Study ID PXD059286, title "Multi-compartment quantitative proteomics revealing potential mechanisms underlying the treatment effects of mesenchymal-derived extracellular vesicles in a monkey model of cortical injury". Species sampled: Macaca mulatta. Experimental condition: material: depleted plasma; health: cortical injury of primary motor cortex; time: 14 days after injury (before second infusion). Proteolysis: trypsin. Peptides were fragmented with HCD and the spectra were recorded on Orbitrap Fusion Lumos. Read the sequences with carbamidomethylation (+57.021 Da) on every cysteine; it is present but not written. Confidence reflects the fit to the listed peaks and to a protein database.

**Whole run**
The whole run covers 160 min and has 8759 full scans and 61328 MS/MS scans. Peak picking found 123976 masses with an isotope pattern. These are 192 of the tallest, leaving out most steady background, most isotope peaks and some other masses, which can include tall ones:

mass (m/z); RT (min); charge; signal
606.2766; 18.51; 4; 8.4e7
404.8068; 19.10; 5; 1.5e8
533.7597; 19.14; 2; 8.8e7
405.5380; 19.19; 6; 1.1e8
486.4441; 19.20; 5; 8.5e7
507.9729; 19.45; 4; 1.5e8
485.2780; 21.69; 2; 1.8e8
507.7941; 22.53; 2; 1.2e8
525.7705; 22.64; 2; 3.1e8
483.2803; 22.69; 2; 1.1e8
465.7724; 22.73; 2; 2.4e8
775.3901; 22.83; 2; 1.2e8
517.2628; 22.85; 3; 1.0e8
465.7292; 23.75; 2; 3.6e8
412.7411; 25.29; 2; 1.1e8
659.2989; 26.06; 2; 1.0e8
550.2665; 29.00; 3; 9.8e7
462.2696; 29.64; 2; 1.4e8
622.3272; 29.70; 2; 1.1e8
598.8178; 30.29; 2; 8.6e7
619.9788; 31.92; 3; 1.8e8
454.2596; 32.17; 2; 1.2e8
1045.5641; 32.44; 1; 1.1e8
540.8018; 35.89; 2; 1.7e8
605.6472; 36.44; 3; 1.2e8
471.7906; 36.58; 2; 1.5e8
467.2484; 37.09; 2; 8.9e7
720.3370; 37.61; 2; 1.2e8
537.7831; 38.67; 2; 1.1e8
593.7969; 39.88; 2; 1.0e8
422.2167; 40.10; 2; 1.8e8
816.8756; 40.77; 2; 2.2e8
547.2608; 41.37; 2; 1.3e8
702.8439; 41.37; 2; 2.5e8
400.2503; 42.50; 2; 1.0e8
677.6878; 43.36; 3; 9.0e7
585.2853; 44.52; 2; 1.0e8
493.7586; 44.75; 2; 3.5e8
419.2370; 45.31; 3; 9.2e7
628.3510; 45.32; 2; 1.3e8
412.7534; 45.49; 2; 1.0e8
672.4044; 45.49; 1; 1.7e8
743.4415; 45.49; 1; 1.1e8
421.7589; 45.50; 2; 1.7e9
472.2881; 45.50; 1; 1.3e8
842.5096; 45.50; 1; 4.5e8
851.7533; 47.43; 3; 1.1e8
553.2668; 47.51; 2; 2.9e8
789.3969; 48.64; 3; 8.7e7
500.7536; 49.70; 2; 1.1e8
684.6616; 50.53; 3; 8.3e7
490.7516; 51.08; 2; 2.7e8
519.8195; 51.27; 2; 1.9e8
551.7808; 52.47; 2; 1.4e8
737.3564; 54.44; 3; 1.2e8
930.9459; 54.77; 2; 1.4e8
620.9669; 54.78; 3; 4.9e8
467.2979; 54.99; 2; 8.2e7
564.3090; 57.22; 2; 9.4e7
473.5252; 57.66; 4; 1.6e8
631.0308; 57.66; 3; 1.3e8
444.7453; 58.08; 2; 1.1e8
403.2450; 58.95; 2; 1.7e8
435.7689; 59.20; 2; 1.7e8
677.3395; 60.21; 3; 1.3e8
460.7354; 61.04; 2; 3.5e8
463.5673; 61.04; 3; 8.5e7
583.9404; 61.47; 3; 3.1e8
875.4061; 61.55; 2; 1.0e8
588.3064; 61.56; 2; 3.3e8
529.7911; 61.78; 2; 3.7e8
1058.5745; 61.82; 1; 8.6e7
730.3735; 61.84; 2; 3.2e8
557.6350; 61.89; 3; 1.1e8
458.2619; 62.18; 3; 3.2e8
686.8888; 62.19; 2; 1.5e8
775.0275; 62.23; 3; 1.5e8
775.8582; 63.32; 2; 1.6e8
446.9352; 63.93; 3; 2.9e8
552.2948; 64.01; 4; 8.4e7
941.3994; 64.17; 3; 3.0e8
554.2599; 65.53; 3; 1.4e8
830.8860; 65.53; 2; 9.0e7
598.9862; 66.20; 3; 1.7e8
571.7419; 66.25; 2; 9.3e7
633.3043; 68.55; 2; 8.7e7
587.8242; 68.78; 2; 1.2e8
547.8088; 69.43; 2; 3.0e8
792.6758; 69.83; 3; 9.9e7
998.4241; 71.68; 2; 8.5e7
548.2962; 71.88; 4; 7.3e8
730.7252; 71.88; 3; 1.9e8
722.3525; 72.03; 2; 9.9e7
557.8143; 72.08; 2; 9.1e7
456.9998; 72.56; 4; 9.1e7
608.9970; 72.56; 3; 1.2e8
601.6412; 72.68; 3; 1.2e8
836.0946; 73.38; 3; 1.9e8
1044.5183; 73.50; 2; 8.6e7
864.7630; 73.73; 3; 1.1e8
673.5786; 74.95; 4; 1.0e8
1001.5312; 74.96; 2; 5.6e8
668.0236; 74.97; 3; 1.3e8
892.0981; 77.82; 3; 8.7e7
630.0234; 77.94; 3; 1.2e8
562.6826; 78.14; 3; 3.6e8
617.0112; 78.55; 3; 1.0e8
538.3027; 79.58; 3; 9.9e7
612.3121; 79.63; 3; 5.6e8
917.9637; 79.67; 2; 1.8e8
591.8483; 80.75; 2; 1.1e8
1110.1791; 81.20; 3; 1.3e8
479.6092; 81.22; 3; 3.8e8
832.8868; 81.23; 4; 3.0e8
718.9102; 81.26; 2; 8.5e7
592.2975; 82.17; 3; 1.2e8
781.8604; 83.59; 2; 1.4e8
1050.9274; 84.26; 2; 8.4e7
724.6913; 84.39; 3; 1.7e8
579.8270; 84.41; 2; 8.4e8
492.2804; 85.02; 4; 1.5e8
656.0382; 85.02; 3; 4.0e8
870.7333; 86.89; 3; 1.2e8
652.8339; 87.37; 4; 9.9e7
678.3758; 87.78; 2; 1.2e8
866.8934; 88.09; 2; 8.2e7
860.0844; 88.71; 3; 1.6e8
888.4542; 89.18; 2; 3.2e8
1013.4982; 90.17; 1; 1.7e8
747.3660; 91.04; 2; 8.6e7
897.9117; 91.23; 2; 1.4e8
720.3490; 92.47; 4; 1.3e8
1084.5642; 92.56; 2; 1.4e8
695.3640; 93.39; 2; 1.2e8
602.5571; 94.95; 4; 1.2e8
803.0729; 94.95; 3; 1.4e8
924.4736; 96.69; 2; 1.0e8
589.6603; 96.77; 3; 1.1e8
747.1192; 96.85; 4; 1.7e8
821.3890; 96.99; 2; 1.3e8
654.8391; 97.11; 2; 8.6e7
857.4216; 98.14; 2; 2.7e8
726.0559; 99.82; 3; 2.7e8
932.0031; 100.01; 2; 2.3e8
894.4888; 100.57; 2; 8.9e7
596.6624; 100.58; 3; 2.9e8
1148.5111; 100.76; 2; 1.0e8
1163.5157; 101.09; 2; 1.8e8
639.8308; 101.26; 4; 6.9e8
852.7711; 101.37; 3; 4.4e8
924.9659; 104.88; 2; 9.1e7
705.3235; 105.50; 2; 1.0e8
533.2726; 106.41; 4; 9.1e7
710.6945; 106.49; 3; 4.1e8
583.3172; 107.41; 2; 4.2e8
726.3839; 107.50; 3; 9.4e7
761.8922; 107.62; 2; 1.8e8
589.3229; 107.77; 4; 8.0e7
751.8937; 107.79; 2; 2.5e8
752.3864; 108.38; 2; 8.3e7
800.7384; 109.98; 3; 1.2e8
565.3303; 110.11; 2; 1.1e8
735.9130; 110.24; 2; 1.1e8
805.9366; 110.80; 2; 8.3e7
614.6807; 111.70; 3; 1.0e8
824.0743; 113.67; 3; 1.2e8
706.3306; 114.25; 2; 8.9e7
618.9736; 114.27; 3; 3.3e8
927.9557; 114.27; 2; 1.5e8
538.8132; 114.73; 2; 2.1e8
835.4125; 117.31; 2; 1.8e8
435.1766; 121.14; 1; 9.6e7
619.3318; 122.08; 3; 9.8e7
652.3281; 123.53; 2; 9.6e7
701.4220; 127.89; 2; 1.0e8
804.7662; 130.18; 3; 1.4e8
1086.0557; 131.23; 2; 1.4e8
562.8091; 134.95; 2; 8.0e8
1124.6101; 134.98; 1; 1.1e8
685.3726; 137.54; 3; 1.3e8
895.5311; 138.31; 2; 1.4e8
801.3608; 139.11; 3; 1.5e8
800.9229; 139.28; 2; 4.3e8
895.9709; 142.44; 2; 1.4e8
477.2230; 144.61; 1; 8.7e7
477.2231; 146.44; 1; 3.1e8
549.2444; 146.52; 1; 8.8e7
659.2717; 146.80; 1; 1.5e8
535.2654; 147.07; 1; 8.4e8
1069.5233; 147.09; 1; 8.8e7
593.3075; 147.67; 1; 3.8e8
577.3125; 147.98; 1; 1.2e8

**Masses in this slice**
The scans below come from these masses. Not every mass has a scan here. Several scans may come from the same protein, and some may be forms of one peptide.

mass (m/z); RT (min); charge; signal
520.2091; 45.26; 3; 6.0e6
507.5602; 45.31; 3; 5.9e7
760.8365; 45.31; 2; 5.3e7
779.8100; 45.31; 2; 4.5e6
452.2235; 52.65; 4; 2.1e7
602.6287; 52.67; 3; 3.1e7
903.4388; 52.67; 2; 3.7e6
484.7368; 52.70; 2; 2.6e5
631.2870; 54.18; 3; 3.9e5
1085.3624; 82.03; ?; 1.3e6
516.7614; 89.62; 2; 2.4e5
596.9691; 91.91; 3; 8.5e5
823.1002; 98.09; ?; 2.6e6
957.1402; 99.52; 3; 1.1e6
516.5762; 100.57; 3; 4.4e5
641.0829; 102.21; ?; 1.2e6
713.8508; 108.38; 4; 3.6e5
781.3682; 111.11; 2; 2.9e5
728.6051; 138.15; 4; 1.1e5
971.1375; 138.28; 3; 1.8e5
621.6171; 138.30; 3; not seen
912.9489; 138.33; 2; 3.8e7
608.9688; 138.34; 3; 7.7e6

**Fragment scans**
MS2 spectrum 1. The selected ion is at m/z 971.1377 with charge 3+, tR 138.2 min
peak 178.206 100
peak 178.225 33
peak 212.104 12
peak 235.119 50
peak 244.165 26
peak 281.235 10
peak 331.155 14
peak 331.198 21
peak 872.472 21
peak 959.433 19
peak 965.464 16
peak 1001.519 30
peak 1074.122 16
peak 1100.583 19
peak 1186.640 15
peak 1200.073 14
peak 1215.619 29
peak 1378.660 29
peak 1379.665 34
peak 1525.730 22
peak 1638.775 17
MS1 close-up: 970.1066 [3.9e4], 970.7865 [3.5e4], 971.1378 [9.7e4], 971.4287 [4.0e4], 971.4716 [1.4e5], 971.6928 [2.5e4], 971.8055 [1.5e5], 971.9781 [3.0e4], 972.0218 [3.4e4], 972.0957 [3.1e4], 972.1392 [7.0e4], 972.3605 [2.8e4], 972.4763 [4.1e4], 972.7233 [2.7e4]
Top hit: HPNVFGFCKADLFYDVEALDLESPK
Posterior probability: 90%
Alternatives: nothing close
Identified fragments:
244.165 y(2)
331.198 y(3)
872.472 y(8)
1001.519 y(9)
1100.583 y(10)
1215.619 y(11)
1378.660 y(12)
1525.730 y(13)
235.119 b(2)
959.433 b(8)
331.155 b(3)-H2O
965.464 p-NH3+++
212.104 internal PN
1379.665 y(12) M+1

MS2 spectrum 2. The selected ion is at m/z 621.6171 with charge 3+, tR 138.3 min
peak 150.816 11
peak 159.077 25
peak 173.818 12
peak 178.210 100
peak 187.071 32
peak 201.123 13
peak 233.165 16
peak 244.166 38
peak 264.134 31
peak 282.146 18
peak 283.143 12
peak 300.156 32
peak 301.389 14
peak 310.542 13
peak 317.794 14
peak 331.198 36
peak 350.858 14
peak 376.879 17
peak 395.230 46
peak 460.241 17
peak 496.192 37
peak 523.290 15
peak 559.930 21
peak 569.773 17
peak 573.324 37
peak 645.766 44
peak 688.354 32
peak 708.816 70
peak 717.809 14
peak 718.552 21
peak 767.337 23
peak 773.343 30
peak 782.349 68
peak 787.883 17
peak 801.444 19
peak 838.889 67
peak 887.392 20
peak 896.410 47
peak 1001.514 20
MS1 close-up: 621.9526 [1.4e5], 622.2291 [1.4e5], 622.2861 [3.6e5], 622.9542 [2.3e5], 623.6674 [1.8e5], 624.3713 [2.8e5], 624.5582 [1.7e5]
Against scan 1, the neutral mass is about 1048.56 Da lighter. Recurring here: scan 1's y(2), y(3) and y(9).
Top hit: ADLFYDVEALDLESPK with a calcium ion in place of two protons (+37.947 Da) (unlocalised)
Posterior probability: 90%
Alternatives: nothing close
Identified fragments:
244.166 y(2)
331.198 y(3)
460.241 y(4)
573.324 y(5)
688.354 y(6)
801.444 y(7)
1001.514 y(9)
708.816 y(12)++
782.349 y(13)++
838.889 y(14)++
896.410 y(15)++
187.071 b(2)
300.156 b(3)
773.343 y(13)-H2O++
887.392 y(15)-H2O++
282.146 b(3)-H2O
159.077 a(2)

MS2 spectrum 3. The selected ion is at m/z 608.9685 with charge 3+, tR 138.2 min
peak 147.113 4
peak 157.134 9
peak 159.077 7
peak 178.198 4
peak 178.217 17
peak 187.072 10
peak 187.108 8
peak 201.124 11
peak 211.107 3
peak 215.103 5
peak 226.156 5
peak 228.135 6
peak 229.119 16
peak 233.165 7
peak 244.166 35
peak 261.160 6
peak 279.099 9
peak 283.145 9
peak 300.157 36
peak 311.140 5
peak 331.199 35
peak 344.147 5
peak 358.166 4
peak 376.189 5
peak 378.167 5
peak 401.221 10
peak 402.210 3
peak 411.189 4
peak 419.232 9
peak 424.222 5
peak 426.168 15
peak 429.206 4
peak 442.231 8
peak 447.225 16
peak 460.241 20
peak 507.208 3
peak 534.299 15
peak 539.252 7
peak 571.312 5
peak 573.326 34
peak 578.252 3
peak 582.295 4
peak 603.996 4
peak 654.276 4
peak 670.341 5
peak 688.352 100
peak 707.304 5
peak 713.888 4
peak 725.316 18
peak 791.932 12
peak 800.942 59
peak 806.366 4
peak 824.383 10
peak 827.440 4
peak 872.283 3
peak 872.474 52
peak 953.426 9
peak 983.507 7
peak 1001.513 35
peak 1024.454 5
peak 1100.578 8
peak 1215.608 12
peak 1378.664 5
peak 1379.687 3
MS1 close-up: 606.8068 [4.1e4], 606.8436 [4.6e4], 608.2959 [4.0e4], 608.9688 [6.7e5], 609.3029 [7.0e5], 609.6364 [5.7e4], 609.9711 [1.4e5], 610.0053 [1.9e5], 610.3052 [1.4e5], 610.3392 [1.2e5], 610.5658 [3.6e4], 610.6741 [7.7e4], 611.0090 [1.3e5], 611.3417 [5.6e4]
Relative to scan 2, the neutral mass is about 37.95 Da lighter. Shared peaks include scan 2's b(2), b(3), y(2), y(3), y(4), y(5), y(6) and y(9).
Top hit: ADLFYDVEALDLESPK
Posterior probability: 99%
Alternatives: nothing close
Identified fragments:
147.113 y(1)
244.166 y(2)
331.199 y(3)
460.241 y(4)
573.326 y(5)
688.352 y(6)
401.221 y(7)++
872.474 y(8)
1001.513 y(9)
1100.578 y(10)
1215.608 y(11)
1378.664 y(12)
187.072 b(2)
300.157 b(3)
447.225 b(4)
725.316 b(6)
824.383 b(7)
953.426 b(8)
1024.454 b(9)
226.156 y(2)-H2O
442.231 y(4)-H2O
670.341 y(6)-H2O
983.507 y(9)-H2O
707.304 b(6)-H2O
806.366 b(7)-H2O
159.077 a(2)
419.232 a(4)
187.108 internal DV-CO
201.124 internal DL-CO
215.103 internal DV
229.119 internal DL
233.165 internal LF-CO
261.160 internal LF
279.099 internal YD
283.145 internal FY-CO
311.140 internal FY
344.147 internal DVE
376.189 internal DLF
378.167 internal YDV
424.222 internal LFY
426.168 internal FYD
507.208 internal YDVE
539.252 internal DLFY

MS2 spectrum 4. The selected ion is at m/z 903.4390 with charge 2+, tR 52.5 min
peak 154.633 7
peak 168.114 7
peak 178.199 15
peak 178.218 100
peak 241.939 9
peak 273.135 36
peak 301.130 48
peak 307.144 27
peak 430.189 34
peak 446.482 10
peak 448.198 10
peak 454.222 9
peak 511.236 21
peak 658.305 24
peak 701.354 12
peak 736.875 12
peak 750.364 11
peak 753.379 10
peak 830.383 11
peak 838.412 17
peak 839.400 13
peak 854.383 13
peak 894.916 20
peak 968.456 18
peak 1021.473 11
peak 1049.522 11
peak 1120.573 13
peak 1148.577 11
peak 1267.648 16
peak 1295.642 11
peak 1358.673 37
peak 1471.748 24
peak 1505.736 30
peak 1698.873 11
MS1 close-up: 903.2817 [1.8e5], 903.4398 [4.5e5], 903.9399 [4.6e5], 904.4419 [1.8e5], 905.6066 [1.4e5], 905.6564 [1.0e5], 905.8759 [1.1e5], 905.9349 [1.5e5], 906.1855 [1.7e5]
Top hit: HYFPRHPNVFGFCK
Posterior probability: 99%
Alternatives: nothing close
Identified fragments:
307.144 y(2)
511.236 y(4)
658.305 y(5)
968.456 y(8)
1358.673 y(11)
1505.736 y(12)
753.379 y(12)++
301.130 b(2)
448.198 b(3)
701.354 b(5)
838.412 b(6)
1049.522 b(8)
1148.577 b(9)
1295.642 b(10)
750.364 b(12)++
830.383 b(13)++
854.383 y(7)-NH3
430.189 b(3)-H2O
273.135 a(2)
1120.573 a(9)
1267.648 a(10)
894.916 p-NH3++

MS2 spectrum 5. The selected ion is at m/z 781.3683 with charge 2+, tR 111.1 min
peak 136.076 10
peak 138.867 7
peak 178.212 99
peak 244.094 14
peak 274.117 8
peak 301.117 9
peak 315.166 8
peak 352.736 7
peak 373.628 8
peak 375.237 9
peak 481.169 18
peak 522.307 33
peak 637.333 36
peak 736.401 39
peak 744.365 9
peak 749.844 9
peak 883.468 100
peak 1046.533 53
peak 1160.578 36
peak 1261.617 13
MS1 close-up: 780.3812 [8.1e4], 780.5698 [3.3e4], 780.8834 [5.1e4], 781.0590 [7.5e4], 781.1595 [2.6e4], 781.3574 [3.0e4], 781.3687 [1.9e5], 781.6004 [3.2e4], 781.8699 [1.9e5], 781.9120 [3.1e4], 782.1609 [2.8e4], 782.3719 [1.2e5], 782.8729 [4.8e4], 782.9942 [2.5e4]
Top hit: GGEGTNYFVDFSVR(me)
Posterior probability: 85%
Alternatives: nothing close
Identified fragments:
375.237 y(3)
522.307 y(4)
637.333 y(5)
736.401 y(6)
883.468 y(7)
1046.533 y(8)
1160.578 y(9)
1261.617 y(10)
244.094 b(3)
301.117 b(4)
136.076 imm Y

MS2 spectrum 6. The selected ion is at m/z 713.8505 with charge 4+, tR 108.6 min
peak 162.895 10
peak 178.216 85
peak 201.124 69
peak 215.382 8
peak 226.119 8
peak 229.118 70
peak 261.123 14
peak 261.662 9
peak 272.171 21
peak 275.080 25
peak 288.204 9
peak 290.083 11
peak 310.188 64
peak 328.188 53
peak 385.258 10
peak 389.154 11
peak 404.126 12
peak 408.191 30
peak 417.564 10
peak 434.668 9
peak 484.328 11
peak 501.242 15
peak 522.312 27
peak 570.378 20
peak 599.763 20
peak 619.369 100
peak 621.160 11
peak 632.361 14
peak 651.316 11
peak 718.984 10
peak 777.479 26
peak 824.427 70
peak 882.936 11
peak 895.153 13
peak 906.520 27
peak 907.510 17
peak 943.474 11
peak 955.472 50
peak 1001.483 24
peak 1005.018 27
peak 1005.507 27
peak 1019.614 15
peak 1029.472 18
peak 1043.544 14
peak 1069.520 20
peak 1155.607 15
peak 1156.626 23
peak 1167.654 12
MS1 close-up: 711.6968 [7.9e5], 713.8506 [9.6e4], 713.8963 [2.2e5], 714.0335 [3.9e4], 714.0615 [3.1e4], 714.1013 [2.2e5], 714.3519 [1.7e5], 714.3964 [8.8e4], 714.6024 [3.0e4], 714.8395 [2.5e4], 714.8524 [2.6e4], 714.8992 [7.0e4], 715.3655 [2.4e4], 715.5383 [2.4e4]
Top hit: DLVINCEVFDPQEHGN(-nh3)INGVPPHLR
Posterior probability: 20%
Alternatives: DLVINCEVFDPQEHGNIN(-nh3)GVPPHLR [20%]
The fragments leave the site open.
Identified fragments, assuming the first:
288.204 y(2)
522.312 y(4)
261.662 y(4)++
619.369 y(5)
310.188 y(5)++
1156.626 y(11)
824.427 y(15)++
955.472 y(17)++
1005.018 y(18)++
1069.520 y(19)++
229.118 b(2)
328.188 b(3)
201.124 a(2)
226.119 internal PQ
275.080 internal NC
290.083 internal CE
404.126 internal NCE

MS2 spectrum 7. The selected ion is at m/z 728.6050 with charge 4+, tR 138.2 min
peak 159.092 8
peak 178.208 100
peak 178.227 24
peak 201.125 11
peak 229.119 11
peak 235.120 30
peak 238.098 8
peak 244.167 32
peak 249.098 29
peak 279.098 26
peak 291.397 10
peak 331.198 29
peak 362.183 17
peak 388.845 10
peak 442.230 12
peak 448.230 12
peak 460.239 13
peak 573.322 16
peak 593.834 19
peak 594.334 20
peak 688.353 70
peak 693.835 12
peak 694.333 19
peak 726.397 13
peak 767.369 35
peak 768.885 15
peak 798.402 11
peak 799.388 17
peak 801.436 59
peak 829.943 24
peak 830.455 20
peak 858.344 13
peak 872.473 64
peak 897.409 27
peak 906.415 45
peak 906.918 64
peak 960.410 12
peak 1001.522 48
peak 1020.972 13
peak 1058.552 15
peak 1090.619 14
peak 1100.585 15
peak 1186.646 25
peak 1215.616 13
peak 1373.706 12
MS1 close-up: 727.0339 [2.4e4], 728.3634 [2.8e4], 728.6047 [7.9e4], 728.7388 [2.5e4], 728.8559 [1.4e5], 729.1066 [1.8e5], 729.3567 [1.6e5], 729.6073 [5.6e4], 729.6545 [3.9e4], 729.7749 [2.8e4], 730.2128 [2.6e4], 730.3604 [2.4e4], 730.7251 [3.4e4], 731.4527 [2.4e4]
Same neutral mass as scan 1, in a different charge state and at about the same time. The peaks in common include that scan's b(2), y(2), y(3), y(8), y(9), y(10) and y(11).
Top hit: HPNVFGFCKADLFYDVEALDLESPK
Posterior probability: 99%
Alternatives: nothing close
Identified fragments:
244.167 y(2)
331.198 y(3)
460.239 y(4)
573.322 y(5)
688.353 y(6)
801.436 y(7)
872.473 y(8)
1001.522 y(9)
1100.585 y(10)
1215.616 y(11)
235.120 b(2)
448.230 b(4)
799.388 b(7)
693.835 b(12)++
767.369 b(13)++
906.415 b(15)++
442.230 y(4)-H2O
897.409 b(15)-H2O++
201.125 internal DL-CO
229.119 internal DL
279.098 internal YD
694.333 b(12)++ M+1
906.918 b(15)++ M+1

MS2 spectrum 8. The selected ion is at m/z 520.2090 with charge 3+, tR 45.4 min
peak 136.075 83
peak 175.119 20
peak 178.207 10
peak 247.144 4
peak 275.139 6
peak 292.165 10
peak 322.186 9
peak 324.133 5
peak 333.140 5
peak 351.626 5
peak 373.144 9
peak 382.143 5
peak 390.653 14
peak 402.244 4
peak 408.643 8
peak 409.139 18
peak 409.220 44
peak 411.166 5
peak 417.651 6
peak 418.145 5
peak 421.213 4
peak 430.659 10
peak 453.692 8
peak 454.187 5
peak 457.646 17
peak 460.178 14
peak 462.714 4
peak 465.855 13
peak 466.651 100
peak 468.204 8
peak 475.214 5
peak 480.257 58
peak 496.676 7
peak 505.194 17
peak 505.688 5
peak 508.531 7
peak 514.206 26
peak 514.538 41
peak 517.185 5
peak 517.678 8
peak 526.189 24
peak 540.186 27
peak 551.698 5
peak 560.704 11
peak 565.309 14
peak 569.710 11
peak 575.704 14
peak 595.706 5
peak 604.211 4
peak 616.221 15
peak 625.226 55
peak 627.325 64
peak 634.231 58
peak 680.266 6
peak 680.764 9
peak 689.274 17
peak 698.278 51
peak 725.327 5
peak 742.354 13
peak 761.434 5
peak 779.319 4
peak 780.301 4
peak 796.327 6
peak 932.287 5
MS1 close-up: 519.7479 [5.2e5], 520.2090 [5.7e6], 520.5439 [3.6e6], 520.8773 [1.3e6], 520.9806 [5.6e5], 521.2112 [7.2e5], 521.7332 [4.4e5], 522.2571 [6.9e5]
Top hit: YKEENDDFASFR with a calcium ion in place of two protons (+37.947 Da); the site is not settled
Posterior probability: 90%
Alternatives: nothing close
Identified fragments:
175.119 y(1)
322.186 y(2)
409.220 y(3)
480.257 y(4)
627.325 y(5)
780.301 y(6)
390.653 y(6)++
505.194 y(8)++
569.710 y(9)++
634.231 y(10)++
698.278 y(11)++
465.855 y(11)+++
292.165 b(2)
421.213 b(3)
779.319 b(6)
932.287 b(7)
466.651 b(7)++
540.186 b(8)++
575.704 b(9)++
382.143 y(6)-NH3++
496.676 y(8)-NH3++
560.704 y(9)-H2O++
625.226 y(10)-H2O++
689.274 y(11)-H2O++
275.139 b(2)-NH3
324.133 b(5)-NH3++
457.646 b(7)-H2O++
514.206 p-H2O+++
514.538 p-NH3+++
136.075 imm Y

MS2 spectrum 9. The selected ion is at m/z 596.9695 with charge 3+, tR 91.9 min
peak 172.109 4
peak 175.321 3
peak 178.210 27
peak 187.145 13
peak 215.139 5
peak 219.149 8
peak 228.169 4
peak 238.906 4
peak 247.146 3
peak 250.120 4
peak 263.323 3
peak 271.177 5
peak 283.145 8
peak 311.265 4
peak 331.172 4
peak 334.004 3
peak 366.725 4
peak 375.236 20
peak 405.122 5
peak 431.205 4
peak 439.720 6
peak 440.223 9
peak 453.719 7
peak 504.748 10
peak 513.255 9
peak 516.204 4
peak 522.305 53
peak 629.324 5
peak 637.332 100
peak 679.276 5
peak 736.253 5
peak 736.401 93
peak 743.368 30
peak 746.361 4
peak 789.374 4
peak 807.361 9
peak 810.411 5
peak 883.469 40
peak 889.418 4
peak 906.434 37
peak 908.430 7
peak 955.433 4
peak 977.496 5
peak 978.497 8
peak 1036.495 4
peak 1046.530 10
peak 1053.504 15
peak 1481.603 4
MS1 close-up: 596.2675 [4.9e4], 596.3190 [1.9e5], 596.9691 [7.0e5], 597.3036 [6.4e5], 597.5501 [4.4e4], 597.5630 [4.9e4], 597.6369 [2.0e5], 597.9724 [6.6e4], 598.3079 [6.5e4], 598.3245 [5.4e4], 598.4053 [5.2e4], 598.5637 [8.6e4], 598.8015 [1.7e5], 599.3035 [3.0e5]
Compared with scan 5, this peptide measures about 227.16 Da heavier. Shared peaks include scan 5's y(3), y(4), y(5), y(6), y(7) and y(8).
Top hit: VKGGEGTNYFVDFSVR(me)
Posterior probability: 90%
Alternatives: nothing close
Identified fragments:
375.236 y(3)
522.305 y(4)
637.332 y(5)
736.401 y(6)
883.469 y(7)
1046.530 y(8)
228.169 b(2)
629.324 b(7)
743.368 b(8)
906.434 b(9)
453.719 b(9)++
1053.504 b(10)
172.109 y(1)-NH3
271.177 y(2)-NH3
219.149 internal FV-CO
247.146 internal FV

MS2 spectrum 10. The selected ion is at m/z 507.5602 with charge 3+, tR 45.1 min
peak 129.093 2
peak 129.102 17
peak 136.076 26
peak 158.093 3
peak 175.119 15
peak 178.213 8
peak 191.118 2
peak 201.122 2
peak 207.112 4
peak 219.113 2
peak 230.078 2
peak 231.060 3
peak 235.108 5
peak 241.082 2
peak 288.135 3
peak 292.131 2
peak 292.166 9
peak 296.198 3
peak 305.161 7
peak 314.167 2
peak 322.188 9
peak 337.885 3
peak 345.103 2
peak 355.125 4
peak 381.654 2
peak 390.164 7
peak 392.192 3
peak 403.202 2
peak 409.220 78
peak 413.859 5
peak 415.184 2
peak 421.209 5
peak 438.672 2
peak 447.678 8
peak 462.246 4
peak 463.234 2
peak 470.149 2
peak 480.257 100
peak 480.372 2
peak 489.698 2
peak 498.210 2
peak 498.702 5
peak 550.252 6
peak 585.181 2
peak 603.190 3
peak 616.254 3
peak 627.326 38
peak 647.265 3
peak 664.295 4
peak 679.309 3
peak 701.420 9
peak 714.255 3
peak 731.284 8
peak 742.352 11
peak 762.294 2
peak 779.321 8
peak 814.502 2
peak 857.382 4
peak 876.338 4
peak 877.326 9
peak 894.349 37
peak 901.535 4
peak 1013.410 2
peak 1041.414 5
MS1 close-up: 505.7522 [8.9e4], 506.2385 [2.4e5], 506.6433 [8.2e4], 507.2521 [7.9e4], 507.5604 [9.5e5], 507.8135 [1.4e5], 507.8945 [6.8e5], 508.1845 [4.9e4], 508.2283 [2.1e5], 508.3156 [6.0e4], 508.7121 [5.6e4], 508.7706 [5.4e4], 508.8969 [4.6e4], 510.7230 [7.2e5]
Relative to scan 8, the neutral mass is about 37.95 Da lighter. Shared peaks include scan 8's b(2), b(3), b(6), y(1), y(2), y(3), y(4) and y(5). Moved by the same mass, divided by the ion's charge: that scan's b(7) to 894.349, b(7)++ to 447.678, y(6) to 742.352, y(11)++ to 679.309.
Top hit: YKEENDDFASFR
Posterior probability: 99%
Alternatives: nothing close
Identified fragments:
175.119 y(1)
322.188 y(2)
409.220 y(3)
480.257 y(4)
627.326 y(5)
314.167 y(5)++
742.352 y(6)
857.382 y(7)
679.309 y(11)++
292.166 b(2)
421.209 b(3)
550.252 b(4)
664.295 b(5)
779.321 b(6)
390.164 b(6)++
894.349 b(7)
447.678 b(7)++
1041.414 b(8)
158.093 y(1)-NH3
305.161 y(2)-NH3
392.192 y(3)-NH3
462.246 y(4)-H2O
463.234 y(4)-NH3
403.202 b(3)-H2O
647.265 b(5)-NH3
762.294 b(6)-NH3
381.654 b(6)-NH3++
876.338 b(7)-H2O
877.326 b(7)-NH3
438.672 b(7)-H2O++
191.118 internal FA-CO
207.112 internal SF-CO
219.113 internal FA
230.078 internal ND
231.060 internal DD
235.108 internal SF
345.103 internal NDD
136.076 imm Y

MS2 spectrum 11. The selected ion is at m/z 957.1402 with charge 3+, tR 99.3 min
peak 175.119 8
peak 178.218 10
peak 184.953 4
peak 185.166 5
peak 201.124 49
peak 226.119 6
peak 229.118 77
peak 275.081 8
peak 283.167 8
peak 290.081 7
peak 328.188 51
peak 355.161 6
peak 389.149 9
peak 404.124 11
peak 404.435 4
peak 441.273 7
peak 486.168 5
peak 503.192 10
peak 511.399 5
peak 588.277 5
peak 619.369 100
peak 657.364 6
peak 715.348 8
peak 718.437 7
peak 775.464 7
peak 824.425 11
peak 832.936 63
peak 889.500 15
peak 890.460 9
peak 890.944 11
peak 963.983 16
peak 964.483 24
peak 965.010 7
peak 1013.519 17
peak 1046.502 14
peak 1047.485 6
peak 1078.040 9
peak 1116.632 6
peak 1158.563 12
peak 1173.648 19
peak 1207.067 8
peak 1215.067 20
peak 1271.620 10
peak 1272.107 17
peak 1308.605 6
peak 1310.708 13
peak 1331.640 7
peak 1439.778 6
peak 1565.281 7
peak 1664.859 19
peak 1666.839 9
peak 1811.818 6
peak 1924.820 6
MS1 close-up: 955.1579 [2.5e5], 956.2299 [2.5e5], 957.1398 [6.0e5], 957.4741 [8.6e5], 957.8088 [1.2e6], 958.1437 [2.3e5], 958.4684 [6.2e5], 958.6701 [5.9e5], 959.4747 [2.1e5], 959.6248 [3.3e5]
Top hit: DLVINCEVFDPQEHGNINGVPPHLR
Posterior probability: 99%
Alternatives: nothing close
Identified fragments:
175.119 y(1)
619.369 y(5)
718.437 y(6)
775.464 y(7)
889.500 y(8)
1116.632 y(10)
1173.648 y(11)
1310.708 y(12)
1664.859 y(15)
832.936 y(15)++
890.460 y(16)++
963.983 y(17)++
1013.519 y(18)++
1078.040 y(19)++
1215.067 y(21)++
1271.620 y(22)++
229.118 b(2)
328.188 b(3)
441.273 b(4)
715.348 b(6)
824.425 y(15)-NH3++
201.124 a(2)
226.119 internal PQ
275.081 internal NC
290.081 internal CE
355.161 internal PQE
389.149 internal CEV
404.124 internal NCE
503.192 internal NCEV
964.483 y(17)++ M+1

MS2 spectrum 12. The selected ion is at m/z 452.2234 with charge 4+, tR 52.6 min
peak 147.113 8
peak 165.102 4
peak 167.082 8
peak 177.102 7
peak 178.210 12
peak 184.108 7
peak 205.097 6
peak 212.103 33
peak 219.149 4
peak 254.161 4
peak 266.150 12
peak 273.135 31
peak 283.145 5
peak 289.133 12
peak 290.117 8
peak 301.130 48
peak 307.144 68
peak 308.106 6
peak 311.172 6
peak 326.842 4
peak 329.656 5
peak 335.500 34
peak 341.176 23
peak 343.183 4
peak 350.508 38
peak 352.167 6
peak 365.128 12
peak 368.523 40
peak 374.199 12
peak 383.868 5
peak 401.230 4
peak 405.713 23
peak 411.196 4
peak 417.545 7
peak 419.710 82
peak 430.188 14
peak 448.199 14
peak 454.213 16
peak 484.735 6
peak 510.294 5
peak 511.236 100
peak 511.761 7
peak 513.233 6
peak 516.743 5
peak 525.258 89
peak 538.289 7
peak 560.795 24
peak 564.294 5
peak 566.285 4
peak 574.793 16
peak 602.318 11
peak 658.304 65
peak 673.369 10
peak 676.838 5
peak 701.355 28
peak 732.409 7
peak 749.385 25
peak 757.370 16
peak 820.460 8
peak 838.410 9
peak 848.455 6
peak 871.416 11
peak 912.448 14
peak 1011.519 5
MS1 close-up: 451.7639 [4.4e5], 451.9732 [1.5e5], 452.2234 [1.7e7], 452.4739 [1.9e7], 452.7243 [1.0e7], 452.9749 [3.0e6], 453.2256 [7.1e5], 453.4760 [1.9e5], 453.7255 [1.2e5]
Same neutral mass as scan 4, at another charge and at about the same time. Recurring here: scan 4's b(2), b(3), b(5), b(6), y(2), y(4) and y(5).
Top hit: HYFPRHPNVFGFCK
Posterior probability: 99%
Alternatives: nothing close
Identified fragments:
147.113 y(1)
307.144 y(2)
454.213 y(3)
511.236 y(4)
658.304 y(5)
329.656 y(5)++
757.370 y(6)
871.416 y(7)
484.735 y(8)++
301.130 b(2)
448.199 b(3)
701.355 b(5)
838.410 b(6)
419.710 b(6)++
525.258 b(8)++
350.508 b(8)+++
574.793 b(9)++
676.838 b(11)++
289.133 y(2)-H2O
290.117 y(2)-NH3
430.188 b(3)-H2O
411.196 b(6)-NH3++
516.743 b(8)-NH3++
273.135 a(2)
177.102 internal FG-CO
184.108 internal PN-CO
205.097 internal FG
212.103 internal PN
254.161 internal PR
308.106 internal FC
311.172 internal PNV
352.167 internal FGF
365.128 internal GFC
401.230 internal FPR
538.289 internal FPRH
564.294 internal YFPR
602.318 internal PRHPN

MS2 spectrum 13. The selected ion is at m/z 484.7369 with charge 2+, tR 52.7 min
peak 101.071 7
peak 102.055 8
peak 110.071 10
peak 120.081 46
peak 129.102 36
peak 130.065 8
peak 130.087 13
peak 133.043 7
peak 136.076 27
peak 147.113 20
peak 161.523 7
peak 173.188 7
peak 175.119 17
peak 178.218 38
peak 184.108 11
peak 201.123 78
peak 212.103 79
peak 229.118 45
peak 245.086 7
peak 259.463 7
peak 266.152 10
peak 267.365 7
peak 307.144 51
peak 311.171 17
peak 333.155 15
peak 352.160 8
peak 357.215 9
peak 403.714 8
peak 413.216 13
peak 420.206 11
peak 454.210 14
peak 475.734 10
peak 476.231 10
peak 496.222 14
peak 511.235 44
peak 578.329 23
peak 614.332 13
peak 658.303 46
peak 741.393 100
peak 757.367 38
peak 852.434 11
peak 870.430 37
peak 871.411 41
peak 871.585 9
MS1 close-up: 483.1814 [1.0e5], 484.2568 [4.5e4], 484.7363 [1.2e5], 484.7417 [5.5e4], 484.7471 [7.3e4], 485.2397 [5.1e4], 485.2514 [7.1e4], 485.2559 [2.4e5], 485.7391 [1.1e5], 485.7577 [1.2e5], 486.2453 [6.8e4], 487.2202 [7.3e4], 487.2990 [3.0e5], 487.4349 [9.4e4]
Compared with scan 4, the neutral mass is about 837.40 Da lighter. Shared peaks include scan 4's y(2), y(4) and y(5). Shifted by that mass: scan 4's b(9) to 311.171 (b(3) here).
Top hit: PNVFGFCK
Posterior probability: 99%
Alternatives: nothing close
Identified fragments:
147.113 y(1)
307.144 y(2)
454.210 y(3)
511.235 y(4)
658.303 y(5)
757.367 y(6)
871.411 y(7)
212.103 b(2)
311.171 b(3)
129.102 y(1)-H2O
130.087 y(1)-NH3
184.108 a(2)
475.734 p-H2O++
476.231 p-NH3++
120.081 imm F
133.043 imm C(cam)

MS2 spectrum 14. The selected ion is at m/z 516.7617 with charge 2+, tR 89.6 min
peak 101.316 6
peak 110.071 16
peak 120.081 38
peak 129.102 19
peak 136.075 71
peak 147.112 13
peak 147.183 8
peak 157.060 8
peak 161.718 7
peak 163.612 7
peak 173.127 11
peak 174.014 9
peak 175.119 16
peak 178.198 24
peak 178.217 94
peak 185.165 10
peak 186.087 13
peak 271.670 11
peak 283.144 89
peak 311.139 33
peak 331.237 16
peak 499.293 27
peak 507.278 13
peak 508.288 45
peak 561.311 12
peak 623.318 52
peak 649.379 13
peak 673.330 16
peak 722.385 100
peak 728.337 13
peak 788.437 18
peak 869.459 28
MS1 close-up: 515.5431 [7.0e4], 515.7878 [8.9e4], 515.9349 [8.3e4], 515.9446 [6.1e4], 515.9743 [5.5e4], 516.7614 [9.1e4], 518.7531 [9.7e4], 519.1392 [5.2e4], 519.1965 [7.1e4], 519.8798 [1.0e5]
Top hit: YFVDFSVR
Posterior probability: 99%
Alternatives: nothing close
Identified fragments:
175.119 y(1)
508.288 y(4)
623.318 y(5)
722.385 y(6)
869.459 y(7)
311.139 b(2)
283.144 a(2)
120.081 imm F
136.075 imm Y

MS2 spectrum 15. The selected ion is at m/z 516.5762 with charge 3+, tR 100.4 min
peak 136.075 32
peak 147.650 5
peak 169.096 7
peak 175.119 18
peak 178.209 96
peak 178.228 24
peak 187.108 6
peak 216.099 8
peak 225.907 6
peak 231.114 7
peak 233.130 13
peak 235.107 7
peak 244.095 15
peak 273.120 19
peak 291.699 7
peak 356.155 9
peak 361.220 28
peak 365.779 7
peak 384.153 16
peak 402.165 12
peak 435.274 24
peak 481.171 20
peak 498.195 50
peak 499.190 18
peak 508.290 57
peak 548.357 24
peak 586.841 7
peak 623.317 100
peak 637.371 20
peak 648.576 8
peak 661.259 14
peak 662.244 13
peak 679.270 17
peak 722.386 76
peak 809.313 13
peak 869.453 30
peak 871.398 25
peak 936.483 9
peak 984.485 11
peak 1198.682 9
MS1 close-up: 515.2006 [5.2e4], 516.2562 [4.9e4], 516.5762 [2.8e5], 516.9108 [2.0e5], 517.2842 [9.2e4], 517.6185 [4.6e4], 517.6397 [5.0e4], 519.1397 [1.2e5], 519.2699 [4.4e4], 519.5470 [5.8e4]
Compared with scan 5, this peptide measures about 14.02 Da lighter. Shared peaks include that scan's b(3). Shifted by that mass: scan 5's y(3) to 361.220, y(4) to 508.290, y(5) to 623.317, y(6) to 722.386, y(7) to 869.453.
Top hit: GGEGTNYFVDFSVR
Posterior probability: 99%
Alternatives: nothing close
Identified fragments:
175.119 y(1)
361.220 y(3)
508.290 y(4)
623.317 y(5)
722.386 y(6)
869.453 y(7)
244.095 b(3)
402.165 b(5)
679.270 b(7)
384.153 b(5)-H2O
498.195 b(6)-H2O
661.259 b(7)-H2O
662.244 b(7)-NH3
809.313 b(8)-NH3
216.099 a(3)
169.096 internal SV-H2O
187.108 internal SV
235.107 internal FS
273.120 internal GTN
136.075 imm Y

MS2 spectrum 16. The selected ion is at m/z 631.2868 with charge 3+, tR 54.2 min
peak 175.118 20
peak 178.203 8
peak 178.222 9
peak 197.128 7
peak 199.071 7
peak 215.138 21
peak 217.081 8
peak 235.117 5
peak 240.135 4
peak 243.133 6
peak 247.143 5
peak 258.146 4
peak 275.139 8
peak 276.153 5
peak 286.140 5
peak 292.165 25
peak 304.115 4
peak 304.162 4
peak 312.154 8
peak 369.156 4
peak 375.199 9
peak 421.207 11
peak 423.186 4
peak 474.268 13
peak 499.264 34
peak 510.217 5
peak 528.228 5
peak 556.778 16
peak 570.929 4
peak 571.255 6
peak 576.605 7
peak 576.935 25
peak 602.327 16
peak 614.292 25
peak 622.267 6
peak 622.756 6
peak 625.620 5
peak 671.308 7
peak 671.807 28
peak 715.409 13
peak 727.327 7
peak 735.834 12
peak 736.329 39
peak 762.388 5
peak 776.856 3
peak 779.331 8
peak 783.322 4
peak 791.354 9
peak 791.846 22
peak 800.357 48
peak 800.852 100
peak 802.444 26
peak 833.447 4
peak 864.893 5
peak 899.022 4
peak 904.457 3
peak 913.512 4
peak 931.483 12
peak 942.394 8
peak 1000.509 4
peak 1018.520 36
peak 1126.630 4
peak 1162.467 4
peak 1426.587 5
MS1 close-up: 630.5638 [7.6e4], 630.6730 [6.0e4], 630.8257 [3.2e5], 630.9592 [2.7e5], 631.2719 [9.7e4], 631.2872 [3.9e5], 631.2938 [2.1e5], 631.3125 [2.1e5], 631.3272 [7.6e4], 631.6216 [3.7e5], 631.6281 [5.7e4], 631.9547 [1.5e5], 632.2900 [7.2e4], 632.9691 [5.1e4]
Relative to scan 10, this peptide measures about 371.18 Da heavier. Recurring here: scan 10's b(2), b(3) and y(1). Moved by the same mass, divided by the ion's charge: scan 10's y(11)++ to 864.893 (y(14)++ here).
Top hit: YKEEN(deam)DDFASFRVDR
Posterior probability: 98%
Alternatives: nothing close
Identified fragments:
175.118 y(1)
499.264 y(8)++
556.778 y(9)++
614.292 y(10)++
671.807 y(11)++
736.329 y(12)++
800.852 y(13)++
864.893 y(14)++
576.935 y(14)+++
292.165 b(2)
421.207 b(3)
762.388 y(6)-NH3
727.327 y(12)-H2O++
791.846 y(13)-H2O++
275.139 b(2)-NH3
625.620 p-NH3+++
240.135 internal KE-H2O
258.146 internal KE

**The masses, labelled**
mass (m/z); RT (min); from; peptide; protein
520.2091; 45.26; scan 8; YKEENDDFASFR, carrying a calcium ion in place of two protons (+37.947 Da) at an undetermined site; Histidine-rich glycoprotein (G7MJ28)
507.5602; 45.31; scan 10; YKEENDDFASFR; Histidine-rich glycoprotein (G7MJ28)
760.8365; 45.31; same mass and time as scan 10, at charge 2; YKEENDDFASFR; Histidine-rich glycoprotein (G7MJ28)
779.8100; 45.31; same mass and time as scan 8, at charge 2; YKEENDDFASFR + a calcium ion in place of two protons (+37.947 Da) (site open); Histidine-rich glycoprotein (G7MJ28)
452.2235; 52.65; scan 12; HYFPRHPNVFGFCK; Histidine-rich glycoprotein (G7MJ28)
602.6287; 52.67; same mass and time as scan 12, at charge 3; HYFPRHPNVFGFCK; Histidine-rich glycoprotein (G7MJ28)
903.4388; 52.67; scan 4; HYFPRHPNVFGFCK; Histidine-rich glycoprotein (G7MJ28)
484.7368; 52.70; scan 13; PNVFGFCK; Histidine-rich glycoprotein (G7MJ28)
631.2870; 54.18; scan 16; YKEEN(deam)DDFASFRVDR; Histidine-rich glycoprotein (G7MJ28)
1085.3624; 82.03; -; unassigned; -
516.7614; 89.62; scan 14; YFVDFSVR; Histidine-rich glycoprotein (G7MJ28)
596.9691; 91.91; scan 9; VKGGEGTNYFVDFSVR(me); Histidine-rich glycoprotein (G7MJ28)
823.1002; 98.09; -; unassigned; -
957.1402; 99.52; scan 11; DLVINCEVFDPQEHGNINGVPPHLR; Histidine-rich glycoprotein (G7MJ28)
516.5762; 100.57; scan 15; GGEGTNYFVDFSVR; Histidine-rich glycoprotein (G7MJ28)
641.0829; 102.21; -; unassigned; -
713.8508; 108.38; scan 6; DLVINCEVFDPQEHGN(-nh3)INGVPPHLR (only a guess); Histidine-rich glycoprotein (G7MJ28), if the peptide is right
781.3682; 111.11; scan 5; GGEGTNYFVDFSVR(me); Histidine-rich glycoprotein (G7MJ28)
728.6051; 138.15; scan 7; HPNVFGFCKADLFYDVEALDLESPK; Histidine-rich glycoprotein (G7MJ28)
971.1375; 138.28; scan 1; HPNVFGFCKADLFYDVEALDLESPK; Histidine-rich glycoprotein (G7MJ28)
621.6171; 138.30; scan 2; ADLFYDVEALDLESPK with a calcium ion in place of two protons (+37.947 Da) (unlocalised); Histidine-rich glycoprotein (G7MJ28)
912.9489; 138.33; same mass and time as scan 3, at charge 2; ADLFYDVEALDLESPK; Histidine-rich glycoprotein (G7MJ28)
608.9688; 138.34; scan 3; ADLFYDVEALDLESPK; Histidine-rich glycoprotein (G7MJ28)

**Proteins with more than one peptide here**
- Scans 1, 2, 3, 4, 5, 7, 8, 9, 10, 11, 12, 13, 14, 15 and 16: 10 peptides of Histidine-rich glycoprotein (EGK_11809, G7MJ28). These scans cover residues 165-179, 186-201 and 206-260 of its 520 residues. Scan 6 may belong here too.